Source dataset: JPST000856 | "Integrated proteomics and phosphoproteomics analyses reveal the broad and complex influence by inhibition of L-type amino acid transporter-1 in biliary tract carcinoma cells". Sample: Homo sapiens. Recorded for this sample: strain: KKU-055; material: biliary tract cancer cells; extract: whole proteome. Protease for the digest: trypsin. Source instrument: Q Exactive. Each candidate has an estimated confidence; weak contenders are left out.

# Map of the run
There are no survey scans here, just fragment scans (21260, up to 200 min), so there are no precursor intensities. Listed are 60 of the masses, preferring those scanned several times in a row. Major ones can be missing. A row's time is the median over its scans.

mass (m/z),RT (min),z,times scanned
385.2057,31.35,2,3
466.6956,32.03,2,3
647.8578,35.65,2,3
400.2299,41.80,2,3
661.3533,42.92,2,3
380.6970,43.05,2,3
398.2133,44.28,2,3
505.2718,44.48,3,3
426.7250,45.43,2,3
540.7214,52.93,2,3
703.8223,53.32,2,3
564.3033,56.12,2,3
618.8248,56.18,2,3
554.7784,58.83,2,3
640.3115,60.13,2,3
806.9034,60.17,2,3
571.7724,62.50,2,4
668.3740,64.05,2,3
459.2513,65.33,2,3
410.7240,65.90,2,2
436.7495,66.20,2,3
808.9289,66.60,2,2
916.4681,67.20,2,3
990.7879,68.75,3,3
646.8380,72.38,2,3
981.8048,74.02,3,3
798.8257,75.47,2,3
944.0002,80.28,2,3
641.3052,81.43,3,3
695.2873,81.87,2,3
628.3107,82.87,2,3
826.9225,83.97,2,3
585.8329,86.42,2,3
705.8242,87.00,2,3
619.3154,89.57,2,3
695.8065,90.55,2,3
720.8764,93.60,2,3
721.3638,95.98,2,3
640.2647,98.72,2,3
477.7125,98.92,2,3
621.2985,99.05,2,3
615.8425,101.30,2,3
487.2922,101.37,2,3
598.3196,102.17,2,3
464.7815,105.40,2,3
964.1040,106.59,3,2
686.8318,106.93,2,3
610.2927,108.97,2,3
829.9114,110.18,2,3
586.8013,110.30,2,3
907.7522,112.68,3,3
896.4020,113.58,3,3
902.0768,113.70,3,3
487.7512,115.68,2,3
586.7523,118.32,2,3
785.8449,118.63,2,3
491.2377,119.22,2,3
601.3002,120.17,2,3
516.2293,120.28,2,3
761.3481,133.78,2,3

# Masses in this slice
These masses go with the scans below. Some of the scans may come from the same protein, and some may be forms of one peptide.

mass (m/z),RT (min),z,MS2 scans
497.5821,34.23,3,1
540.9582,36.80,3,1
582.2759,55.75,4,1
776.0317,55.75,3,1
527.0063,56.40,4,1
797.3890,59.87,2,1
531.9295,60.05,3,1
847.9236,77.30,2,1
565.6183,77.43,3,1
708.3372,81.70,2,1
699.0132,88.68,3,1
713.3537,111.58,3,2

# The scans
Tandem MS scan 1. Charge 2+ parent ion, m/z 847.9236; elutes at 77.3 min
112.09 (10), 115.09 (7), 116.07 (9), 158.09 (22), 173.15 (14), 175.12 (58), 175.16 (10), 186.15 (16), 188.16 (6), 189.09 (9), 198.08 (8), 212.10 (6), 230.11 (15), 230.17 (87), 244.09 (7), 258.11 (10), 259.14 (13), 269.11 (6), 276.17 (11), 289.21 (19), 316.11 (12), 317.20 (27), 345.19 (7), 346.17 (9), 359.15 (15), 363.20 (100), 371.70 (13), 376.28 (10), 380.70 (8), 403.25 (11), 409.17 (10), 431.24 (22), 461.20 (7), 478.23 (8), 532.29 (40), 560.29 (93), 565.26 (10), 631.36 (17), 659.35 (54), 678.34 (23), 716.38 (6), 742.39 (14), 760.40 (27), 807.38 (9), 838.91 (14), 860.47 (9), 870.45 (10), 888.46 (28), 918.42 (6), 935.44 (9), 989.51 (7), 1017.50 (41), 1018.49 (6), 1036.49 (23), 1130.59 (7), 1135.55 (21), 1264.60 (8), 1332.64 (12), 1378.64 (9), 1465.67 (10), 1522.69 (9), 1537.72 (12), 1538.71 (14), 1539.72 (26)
Proposed peptides:
1. [+229.1629]-SNEVTQEISDSTR	99%
Protein: Mitogen-activated protein kinase kinase kinase kinase 3 (MAP4K3, Q8IVH8)
Assignments: imm. R-17 at 112.09, y1-17 at 158.09, y1 at 175.12, internal-ST at 189.09, internal-TQ-18 at 212.10, internal-TQ at 230.11, tag ion at 230.17, internal-NE at 244.09, internal-QE at 258.11, y2-17 at 259.14, y2 at 276.17, a1 at 289.21, b1 at 317.20, y3-18 at 345.19, y3-17 at 346.17, internal-TQE at 359.15, y3 at 363.20, a2 at 403.25, b2 at 431.24, y4-17 at 461.20, y4 at 478.23, a3 at 532.29, b3 at 560.29, y5 at 565.26, a4 at 631.36, b4 at 659.35, y6 at 678.34, b5-18 at 742.39, b5 at 760.40, y7 at 807.38, prec-18^2 at 838.91, a6 at 860.47, b6-18 at 870.45, b6 at 888.46, y8-17 at 918.42, y8 at 935.44, a7 at 989.51, b7 at 1017.50, y9-18 at 1018.49, y9 at 1036.49, b8 at 1130.59, y10 at 1135.55, y11 at 1264.60, b10 at 1332.64, y12 at 1378.64

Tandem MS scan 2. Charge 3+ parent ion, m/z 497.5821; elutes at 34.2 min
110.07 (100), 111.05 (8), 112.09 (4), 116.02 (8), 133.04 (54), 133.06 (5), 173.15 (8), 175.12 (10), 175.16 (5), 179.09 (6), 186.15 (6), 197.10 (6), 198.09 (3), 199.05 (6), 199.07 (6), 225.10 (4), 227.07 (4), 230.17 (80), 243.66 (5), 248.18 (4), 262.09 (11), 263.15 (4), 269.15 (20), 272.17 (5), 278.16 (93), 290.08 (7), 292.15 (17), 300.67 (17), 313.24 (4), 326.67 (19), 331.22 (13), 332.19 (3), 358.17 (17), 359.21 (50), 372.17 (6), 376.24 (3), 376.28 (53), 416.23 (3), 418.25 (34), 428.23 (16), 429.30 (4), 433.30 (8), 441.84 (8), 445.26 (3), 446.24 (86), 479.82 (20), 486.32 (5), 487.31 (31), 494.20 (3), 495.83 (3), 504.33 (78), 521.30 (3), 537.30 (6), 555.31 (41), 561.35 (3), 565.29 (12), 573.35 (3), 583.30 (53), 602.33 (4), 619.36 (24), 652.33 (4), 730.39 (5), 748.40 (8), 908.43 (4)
Proposed peptides:
1. [+229.1629]-ESHC[+57.0215]EN[+0.9840]QK[+229.1629]	99%
Protein: Bromodomain-containing protein 1 (BRD1, O95696)
Assignments: imm. H at 110.07, imm. C(cam) at 133.04, internal-SH-28 at 197.10, internal-SH at 225.10, tag ion at 230.17, internal-C[+57.0215]E-28 at 262.09, internal-C[+57.0215]E at 290.08, b3^2 at 292.15, a1 at 331.22, b1 at 359.21, b4^2 at 372.17, y1 at 376.28, a2 at 418.25, b2-18 at 428.23, b2 at 446.24, y2-18 at 486.32, y2-17 at 487.31, b6^2 at 494.20, y2 at 504.33, a3 at 555.31, b3-18 at 565.29, b3 at 583.30, y3-17 at 602.33, y3 at 619.36, y4-18 at 730.39, y4 at 748.40, y5 at 908.43

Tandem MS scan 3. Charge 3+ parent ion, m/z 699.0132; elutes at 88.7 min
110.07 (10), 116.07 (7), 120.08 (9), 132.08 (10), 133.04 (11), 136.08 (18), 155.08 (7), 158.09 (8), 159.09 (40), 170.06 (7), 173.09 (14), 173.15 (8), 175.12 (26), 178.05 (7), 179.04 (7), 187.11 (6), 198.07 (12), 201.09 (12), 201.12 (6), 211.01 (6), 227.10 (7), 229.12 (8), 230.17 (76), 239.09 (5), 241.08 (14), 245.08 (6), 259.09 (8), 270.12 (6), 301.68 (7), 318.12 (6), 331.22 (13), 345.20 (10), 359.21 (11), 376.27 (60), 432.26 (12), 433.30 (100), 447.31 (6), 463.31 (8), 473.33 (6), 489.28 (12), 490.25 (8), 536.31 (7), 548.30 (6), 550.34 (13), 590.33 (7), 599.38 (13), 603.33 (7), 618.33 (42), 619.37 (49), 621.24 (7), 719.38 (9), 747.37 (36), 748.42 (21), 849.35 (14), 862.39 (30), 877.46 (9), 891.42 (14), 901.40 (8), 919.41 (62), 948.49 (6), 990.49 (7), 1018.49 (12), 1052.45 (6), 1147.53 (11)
Proposed peptides:
1. [+229.1629]-TTGEEN[+0.9840]GVEAEEWGK[+229.1629]	99%
Protein: Dynamin-1-like protein (DNM1L, O00429)
Assignments: imm. W at 159.09, internal-EA-28 at 173.09, internal-EA at 201.09, internal-VE-28 at 201.12, internal-VE at 229.12, tag ion at 230.17, internal-EE-18 at 241.08, internal-EN[+0.9840] at 245.08, internal-EE at 259.09, y3-17^2 at 301.68, b1 at 331.22, y1 at 376.27, b2 at 432.26, y2 at 433.30, b3 at 489.28, a4 at 590.33, b4 at 618.33, y3 at 619.37, a5 at 719.38, b5 at 747.37, y4 at 748.42, b6 at 862.39, y5 at 877.46, a7 at 891.42, b7-18 at 901.40, b7 at 919.41, y6 at 948.49, a8 at 990.49, b8 at 1018.49, b9 at 1147.53

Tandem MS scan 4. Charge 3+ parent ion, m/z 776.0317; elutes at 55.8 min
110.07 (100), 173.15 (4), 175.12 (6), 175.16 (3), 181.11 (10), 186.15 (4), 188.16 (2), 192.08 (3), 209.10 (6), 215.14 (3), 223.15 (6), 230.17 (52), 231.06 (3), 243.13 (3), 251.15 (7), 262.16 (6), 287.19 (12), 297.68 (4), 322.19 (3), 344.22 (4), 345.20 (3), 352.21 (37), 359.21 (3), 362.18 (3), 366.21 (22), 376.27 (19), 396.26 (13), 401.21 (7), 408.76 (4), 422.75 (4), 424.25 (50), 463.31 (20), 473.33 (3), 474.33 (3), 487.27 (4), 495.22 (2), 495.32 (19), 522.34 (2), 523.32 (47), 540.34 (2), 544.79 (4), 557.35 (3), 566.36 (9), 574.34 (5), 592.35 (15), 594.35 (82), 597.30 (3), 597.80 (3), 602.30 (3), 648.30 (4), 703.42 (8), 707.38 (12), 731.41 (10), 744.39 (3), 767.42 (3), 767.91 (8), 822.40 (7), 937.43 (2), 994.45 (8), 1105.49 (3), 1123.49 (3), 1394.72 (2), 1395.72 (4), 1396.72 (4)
Proposed peptides:
1. [+229.1629]-GHVAHLEDDEGDDDESK[+229.1629]	99%
Protein: Mitogen-activated protein kinase kinase kinase kinase 3 (MAP4K3, Q8IVH8)
Assignments: imm. H at 110.07, internal-AH-28 at 181.11, internal-AH at 209.10, internal-LE-28 at 215.14, y2-18^2 at 223.15, tag ion at 230.17, internal-DD at 231.06, internal-LE at 243.13, internal-HL at 251.15, b3^2 at 262.16, b1 at 287.19, b4^2 at 297.68, internal-AHL at 322.19, b5^2 at 366.21, y1 at 376.27, a2 at 396.26, b6^2 at 422.75, b2 at 424.25, y2 at 463.31, b7^2 at 487.27, internal-HLED at 495.22, a3 at 495.32, b3 at 523.32, b8^2 at 544.79, a4 at 566.36, y3-18 at 574.34, y3 at 592.35, b4 at 594.35, b9^2 at 602.30, a5 at 703.42, y4 at 707.38, b5 at 731.41, y5 at 822.40, y6 at 937.43, y7 at 994.45, y8-18 at 1105.49, y8 at 1123.49

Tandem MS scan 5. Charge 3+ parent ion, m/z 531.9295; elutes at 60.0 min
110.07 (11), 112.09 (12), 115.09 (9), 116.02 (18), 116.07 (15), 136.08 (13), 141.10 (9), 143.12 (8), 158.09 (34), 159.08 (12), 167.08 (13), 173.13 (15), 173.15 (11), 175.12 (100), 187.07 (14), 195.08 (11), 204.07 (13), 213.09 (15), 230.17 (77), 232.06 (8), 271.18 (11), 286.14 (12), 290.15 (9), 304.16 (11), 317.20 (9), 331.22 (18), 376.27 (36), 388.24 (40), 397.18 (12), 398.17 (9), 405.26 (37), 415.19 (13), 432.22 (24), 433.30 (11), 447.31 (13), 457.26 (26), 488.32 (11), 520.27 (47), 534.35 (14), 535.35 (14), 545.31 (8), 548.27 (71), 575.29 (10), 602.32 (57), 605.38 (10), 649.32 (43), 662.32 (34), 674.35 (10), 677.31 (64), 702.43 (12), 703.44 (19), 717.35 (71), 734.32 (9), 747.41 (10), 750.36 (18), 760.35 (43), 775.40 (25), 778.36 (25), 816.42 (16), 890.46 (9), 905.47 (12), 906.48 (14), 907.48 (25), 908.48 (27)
Proposed peptides:
1. [+229.1629]-TGC[+57.0215]ETVDAVQER	99%
Protein: Isoform 8 of SUN domain-containing protein 1 (SUN1, O94901-9) (or a close relative)
Assignments: imm. R-17 at 112.09, y1-17 at 158.09, internal-DA-28 at 159.08, y1 at 175.12, internal-DA at 187.07, tag ion at 230.17, internal-VDA at 286.14, y2 at 304.16, b1 at 331.22, b2 at 388.24, y3-17 at 415.19, y3 at 432.22, a3 at 520.27, b3 at 548.27, y5 at 602.32, a4 at 649.32, b4 at 677.31, y6 at 717.35, a5 at 750.36, b5-18 at 760.35, b5 at 778.36, y7 at 816.42

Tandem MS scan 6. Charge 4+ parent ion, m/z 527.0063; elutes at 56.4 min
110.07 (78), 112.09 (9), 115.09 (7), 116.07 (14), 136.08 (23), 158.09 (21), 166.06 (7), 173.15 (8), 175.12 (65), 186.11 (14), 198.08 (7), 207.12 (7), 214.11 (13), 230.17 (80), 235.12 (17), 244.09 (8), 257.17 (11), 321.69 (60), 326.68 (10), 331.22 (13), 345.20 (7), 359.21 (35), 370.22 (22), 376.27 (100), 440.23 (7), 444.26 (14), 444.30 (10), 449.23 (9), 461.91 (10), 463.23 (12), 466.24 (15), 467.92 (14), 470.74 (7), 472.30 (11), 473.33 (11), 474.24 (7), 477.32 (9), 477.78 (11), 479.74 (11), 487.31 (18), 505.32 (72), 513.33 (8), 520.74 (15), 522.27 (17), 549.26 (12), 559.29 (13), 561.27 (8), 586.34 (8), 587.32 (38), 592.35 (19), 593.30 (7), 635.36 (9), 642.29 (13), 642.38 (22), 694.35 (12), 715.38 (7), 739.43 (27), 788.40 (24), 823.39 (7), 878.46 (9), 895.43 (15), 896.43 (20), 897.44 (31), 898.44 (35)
Proposed peptides:
1. [+229.1629]-ELN[+0.9840]SNHDGADETSEK[+229.1629]	60%
2. [+229.1629]-ELNSN[+0.9840]HDGADETSEK[+229.1629]	40%
The fragments leave the site open.
Protein: Isoform 2 of Protein SET (SET, Q01105-2)
Assignments (top candidate): imm. H at 110.07, tag ion at 230.17, internal-DGA at 244.09, a1 at 331.22, b1 at 359.21, y1 at 376.27, a2 at 444.30, b6^2 at 463.23, b2 at 472.30, y2-18 at 487.31, y2 at 505.32, b7^2 at 520.74, b8^2 at 549.26, b3 at 587.32, y3 at 592.35, b10^2 at 642.29, b5 at 788.40

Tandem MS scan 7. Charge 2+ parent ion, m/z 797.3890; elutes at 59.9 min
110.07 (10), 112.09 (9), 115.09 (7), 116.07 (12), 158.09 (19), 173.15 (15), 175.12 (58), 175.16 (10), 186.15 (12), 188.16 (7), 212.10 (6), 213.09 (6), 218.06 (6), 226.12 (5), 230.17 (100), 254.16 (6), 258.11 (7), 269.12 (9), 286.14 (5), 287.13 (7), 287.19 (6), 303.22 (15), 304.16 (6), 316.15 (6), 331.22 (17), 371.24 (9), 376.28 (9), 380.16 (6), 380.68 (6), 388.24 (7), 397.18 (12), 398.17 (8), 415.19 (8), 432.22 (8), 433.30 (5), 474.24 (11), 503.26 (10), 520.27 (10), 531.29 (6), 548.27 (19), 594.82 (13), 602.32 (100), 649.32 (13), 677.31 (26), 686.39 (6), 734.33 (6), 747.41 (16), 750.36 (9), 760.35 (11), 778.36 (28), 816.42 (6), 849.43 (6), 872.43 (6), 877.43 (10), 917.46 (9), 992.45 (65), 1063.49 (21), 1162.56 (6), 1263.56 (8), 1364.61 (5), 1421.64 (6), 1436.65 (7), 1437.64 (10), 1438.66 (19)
Same neutral mass as scan 5, in a different charge state and at about the same time. Shared peaks include scan 5's b3, b4, b5, y1, y2, y3, y5 and y7.
Proposed peptides:
1. [+229.1629]-TGC[+57.0215]ETVDAVQER	99%
Protein: Isoform 8 of SUN domain-containing protein 1 (SUN1, O94901-9) (or a close relative)
Assignments: imm. R-17 at 112.09, y1-17 at 158.09, y1 at 175.12, internal-GC[+57.0215] at 218.06, tag ion at 230.17, internal-QE at 258.11, internal-VDA at 286.14, y2-17 at 287.13, a1 at 303.22, y2 at 304.16, internal-TVD at 316.15, b1 at 331.22, b2 at 388.24, y3-17 at 415.19, y3 at 432.22, a3 at 520.27, y4 at 531.29, b3 at 548.27, y5 at 602.32, a4 at 649.32, b4 at 677.31, a5 at 750.36, b5-18 at 760.35, b5 at 778.36, y7 at 816.42, a6 at 849.43, b6 at 877.43, y8 at 917.46, b7 at 992.45, b8 at 1063.49, b9 at 1162.56, y11 at 1263.56

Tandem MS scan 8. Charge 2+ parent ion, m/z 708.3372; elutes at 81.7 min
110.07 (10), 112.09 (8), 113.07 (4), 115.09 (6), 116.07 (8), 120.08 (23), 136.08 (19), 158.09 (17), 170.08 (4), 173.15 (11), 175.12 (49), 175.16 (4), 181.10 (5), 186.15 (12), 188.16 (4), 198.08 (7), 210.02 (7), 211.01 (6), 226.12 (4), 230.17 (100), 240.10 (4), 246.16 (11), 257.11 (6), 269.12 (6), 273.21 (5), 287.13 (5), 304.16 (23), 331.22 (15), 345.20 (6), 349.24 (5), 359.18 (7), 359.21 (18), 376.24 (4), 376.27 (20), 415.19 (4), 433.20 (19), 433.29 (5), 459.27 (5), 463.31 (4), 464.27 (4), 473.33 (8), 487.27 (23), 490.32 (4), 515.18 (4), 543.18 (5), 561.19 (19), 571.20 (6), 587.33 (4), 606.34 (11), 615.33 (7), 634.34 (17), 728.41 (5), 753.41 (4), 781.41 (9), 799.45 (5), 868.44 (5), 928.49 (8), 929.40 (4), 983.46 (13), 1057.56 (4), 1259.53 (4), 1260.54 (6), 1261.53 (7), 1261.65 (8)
Proposed peptides:
1. [+229.1629]-EQFFSDEER	99%
Protein: Mis18-binding protein 1 (MIS18BP1, Q6P0N0)
Assignments: imm. R-17 at 112.09, imm. F at 120.08, y1-17 at 158.09, y1 at 175.12, tag ion at 230.17, y2-17 at 287.13, y2 at 304.16, a1 at 331.22, b1 at 359.21, y3-18 at 415.19, y3 at 433.20, a2 at 459.27, b2 at 487.27, a3 at 606.34, b3 at 634.34, a4 at 753.41, b4 at 781.41, b5 at 868.44, y7 at 929.40, b6 at 983.46

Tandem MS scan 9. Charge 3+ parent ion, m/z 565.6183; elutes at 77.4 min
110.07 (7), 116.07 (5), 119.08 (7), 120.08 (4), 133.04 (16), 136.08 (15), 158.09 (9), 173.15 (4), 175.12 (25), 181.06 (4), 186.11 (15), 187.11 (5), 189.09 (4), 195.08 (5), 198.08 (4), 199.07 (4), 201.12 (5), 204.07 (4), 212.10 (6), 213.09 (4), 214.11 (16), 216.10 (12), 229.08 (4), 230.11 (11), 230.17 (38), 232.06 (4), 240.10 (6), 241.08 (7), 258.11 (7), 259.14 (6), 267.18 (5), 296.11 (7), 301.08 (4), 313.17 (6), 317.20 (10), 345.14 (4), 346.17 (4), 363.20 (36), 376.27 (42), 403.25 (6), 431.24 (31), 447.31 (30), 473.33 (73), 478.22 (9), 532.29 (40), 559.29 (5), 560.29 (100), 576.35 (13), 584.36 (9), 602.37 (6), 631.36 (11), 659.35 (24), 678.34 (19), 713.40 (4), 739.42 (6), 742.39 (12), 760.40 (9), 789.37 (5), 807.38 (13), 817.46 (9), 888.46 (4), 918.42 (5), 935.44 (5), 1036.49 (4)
The same neutral mass as scan 1, in a different charge state and at about the same time. The peaks in common include that scan's b6, y1, y3, y4, y6, y7, y8 and y9.
Proposed peptides:
1. [+229.1629]-SNEVTQEISDSTR	99%
Protein: Mitogen-activated protein kinase kinase kinase kinase 3 (MAP4K3, Q8IVH8)
Assignments: y1-17 at 158.09, y1 at 175.12, internal-ST at 189.09, internal-VT at 201.12, internal-TQ-18 at 212.10, internal-TQ at 230.11, tag ion at 230.17, internal-QE-18 at 240.10, internal-QE at 258.11, y2-17 at 259.14, b1 at 317.20, y3-17 at 346.17, y3 at 363.20, a2 at 403.25, b2 at 431.24, y4 at 478.22, a3 at 532.29, b3 at 560.29, a4 at 631.36, b4 at 659.35, y6 at 678.34, b5-18 at 742.39, b5 at 760.40, y7-18 at 789.37, y7 at 807.38, b6 at 888.46, y8-17 at 918.42, y8 at 935.44, y9 at 1036.49

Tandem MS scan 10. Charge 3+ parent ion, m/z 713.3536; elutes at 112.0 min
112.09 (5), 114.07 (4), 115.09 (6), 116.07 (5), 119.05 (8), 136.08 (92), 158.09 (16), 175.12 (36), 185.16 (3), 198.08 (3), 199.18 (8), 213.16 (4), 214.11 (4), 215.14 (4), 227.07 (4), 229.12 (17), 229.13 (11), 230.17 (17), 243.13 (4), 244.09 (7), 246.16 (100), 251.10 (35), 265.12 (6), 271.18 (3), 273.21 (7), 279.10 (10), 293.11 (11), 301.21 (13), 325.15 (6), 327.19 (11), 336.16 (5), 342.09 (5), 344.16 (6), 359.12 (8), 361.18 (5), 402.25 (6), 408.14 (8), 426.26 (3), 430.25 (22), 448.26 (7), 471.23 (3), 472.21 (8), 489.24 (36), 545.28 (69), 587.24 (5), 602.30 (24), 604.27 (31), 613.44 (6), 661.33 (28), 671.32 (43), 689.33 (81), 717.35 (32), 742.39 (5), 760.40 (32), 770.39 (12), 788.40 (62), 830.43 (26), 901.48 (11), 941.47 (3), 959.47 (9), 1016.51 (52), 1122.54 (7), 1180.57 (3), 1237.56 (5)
Proposed peptides:
1. [+229.1629]-AEDGSVIDYELIDQDAR	99%
Protein: Annexin A2 (ANXA2, P07355)
Assignments: imm. R-17 at 112.09, imm. Y at 136.08, y1-17 at 158.09, y1 at 175.12, internal-VI-28 at 185.16, internal-VI at 213.16, internal-EL-28 at 215.14, internal-ID at 229.12, y2-17 at 229.13, tag ion at 230.17, internal-EL at 243.13, internal-DQ at 244.09, y2 at 246.16, internal-DY-28 at 251.10, internal-YE-28 at 265.12, a1 at 273.21, internal-DY at 279.10, internal-YE at 293.11, b1 at 301.21, y3-17 at 344.16, internal-DQD at 359.12, y3 at 361.18, a2 at 402.25, internal-DYE at 408.14, b2 at 430.25, y4-18 at 471.23, y4-17 at 472.21, y4 at 489.24, b3 at 545.28, y5-17 at 587.24, b4 at 602.30, y5 at 604.27, a5 at 661.33, b5-18 at 671.32, b5 at 689.33, y6 at 717.35, a6 at 760.40, b6-18 at 770.39, b6 at 788.40, y7 at 830.43, b7 at 901.48, y8-18 at 941.47, y8 at 959.47, b8 at 1016.51, y9 at 1122.54, y10 at 1237.56

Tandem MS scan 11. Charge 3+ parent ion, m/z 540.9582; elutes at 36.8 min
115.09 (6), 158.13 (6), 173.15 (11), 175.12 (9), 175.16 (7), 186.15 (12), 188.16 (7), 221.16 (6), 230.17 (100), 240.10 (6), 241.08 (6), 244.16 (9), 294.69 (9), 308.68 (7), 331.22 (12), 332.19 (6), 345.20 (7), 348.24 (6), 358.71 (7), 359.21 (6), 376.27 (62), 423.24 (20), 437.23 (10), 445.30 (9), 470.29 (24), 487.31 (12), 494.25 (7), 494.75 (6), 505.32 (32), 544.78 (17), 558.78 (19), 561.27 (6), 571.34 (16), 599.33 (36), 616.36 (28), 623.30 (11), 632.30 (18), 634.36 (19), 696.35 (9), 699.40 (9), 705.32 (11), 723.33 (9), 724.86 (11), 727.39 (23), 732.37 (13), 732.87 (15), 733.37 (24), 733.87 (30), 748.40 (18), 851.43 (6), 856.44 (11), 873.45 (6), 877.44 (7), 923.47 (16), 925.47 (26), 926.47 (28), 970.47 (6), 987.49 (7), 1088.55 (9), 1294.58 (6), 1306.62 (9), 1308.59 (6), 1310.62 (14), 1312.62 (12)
Proposed peptides:
1. [+229.1629]-TREQENEEK[+229.1629]	99%
Protein: Protein phosphatase 1 regulatory subunit 12A (PPP1R12A, O14974)
Assignments: tag ion at 230.17, b2^2 at 244.16, b3^2 at 308.68, b1 at 331.22, y1 at 376.27, b5^2 at 437.23, b2-17 at 470.29, y2-18 at 487.31, b6^2 at 494.25, y6-17^2 at 494.75, y2 at 505.32, b7^2 at 558.78, b3-17 at 599.33, b3 at 616.36, b8^2 at 623.30, y3 at 634.36, b4-17 at 727.39, y4 at 748.40, b5-17 at 856.44, b5 at 873.45, y5 at 877.44, b6-17 at 970.47, b6 at 987.49

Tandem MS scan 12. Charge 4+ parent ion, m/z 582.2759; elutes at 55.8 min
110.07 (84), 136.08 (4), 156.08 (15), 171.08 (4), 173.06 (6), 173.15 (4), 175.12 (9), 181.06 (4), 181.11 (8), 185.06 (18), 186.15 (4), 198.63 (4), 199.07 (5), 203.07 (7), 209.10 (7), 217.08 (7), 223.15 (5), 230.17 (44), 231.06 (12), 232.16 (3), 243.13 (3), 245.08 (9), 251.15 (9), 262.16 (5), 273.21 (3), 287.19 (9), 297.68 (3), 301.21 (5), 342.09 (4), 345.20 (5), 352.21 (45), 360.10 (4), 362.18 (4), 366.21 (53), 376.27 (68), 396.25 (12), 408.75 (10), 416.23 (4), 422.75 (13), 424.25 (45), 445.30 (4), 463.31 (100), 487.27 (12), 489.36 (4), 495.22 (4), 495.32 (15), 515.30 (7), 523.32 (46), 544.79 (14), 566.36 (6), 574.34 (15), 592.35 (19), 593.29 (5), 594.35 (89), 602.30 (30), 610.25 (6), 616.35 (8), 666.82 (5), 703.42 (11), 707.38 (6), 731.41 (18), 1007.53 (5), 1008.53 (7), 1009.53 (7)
The same neutral mass as scan 4, at another charge and at about the same time. Shared peaks include that scan's b6^2, b7^2, b8^2, b9^2, y1, y2, y3 and y4.
Proposed peptides:
1. [+229.1629]-GHVAHLEDDEGDDDESK[+229.1629]	99%
Protein: Mitogen-activated protein kinase kinase kinase kinase 3 (MAP4K3, Q8IVH8)
Assignments: imm. H at 110.07, internal-GD at 173.06, internal-AH-28 at 181.11, internal-ES-18 at 199.07, internal-DD-28 at 203.07, internal-AH at 209.10, internal-ES at 217.08, y2-18^2 at 223.15, tag ion at 230.17, internal-DD at 231.06, y2^2 at 232.16, internal-LE at 243.13, internal-ED at 245.08, internal-HL at 251.15, b3^2 at 262.16, b1 at 287.19, b4^2 at 297.68, internal-EDD-18 at 342.09, internal-EDD at 360.10, b5^2 at 366.21, y1 at 376.27, a2 at 396.25, b6^2 at 422.75, b2 at 424.25, y2-18 at 445.30, y2 at 463.31, b7^2 at 487.27, internal-HLED at 495.22, a3 at 495.32, b3 at 523.32, b8^2 at 544.79, a4 at 566.36, y3-18 at 574.34, y3 at 592.35, b9-18^2 at 593.29, b4 at 594.35, b9^2 at 602.30, b10^2 at 666.82, a5 at 703.42, y4 at 707.38, b5 at 731.41

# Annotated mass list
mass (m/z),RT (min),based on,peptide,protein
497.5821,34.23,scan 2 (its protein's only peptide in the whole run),[+229.1629]-ESHC[+57.0215]EN[+0.9840]QK[+229.1629],BRD1 (rests on one peptide)
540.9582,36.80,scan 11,[+229.1629]-TREQENEEK[+229.1629],PPP1R12A
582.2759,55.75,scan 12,[+229.1629]-GHVAHLEDDEGDDDESK[+229.1629],MAP4K3
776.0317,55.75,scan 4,[+229.1629]-GHVAHLEDDEGDDDESK[+229.1629],MAP4K3
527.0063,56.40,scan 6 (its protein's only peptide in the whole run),[+229.1629]-ELN[+0.9840]SNHDGADETSEK[+229.1629] (site uncertain),SET (rests on one peptide)
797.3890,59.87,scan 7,[+229.1629]-TGC[+57.0215]ETVDAVQER,SUN1 (or a close relative)
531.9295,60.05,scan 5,[+229.1629]-TGC[+57.0215]ETVDAVQER,SUN1 (or a close relative)
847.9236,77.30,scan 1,[+229.1629]-SNEVTQEISDSTR,MAP4K3
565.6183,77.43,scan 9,[+229.1629]-SNEVTQEISDSTR,MAP4K3
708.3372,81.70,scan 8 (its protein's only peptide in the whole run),[+229.1629]-EQFFSDEER,MIS18BP1 (rests on one peptide)
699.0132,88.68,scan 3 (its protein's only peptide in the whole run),[+229.1629]-TTGEEN[+0.9840]GVEAEEWGK[+229.1629],DNM1L (rests on one peptide)
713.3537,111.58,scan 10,[+229.1629]-AEDGSVIDYELIDQDAR,ANXA2

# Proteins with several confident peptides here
- Scans 1, 4, 9 and 12: 2 peptides of Mitogen-activated protein kinase kinase kinase kinase 3 (MAP4K3, Q8IVH8). These scans cover residues 407-423 and 845-857 of its 894 residues.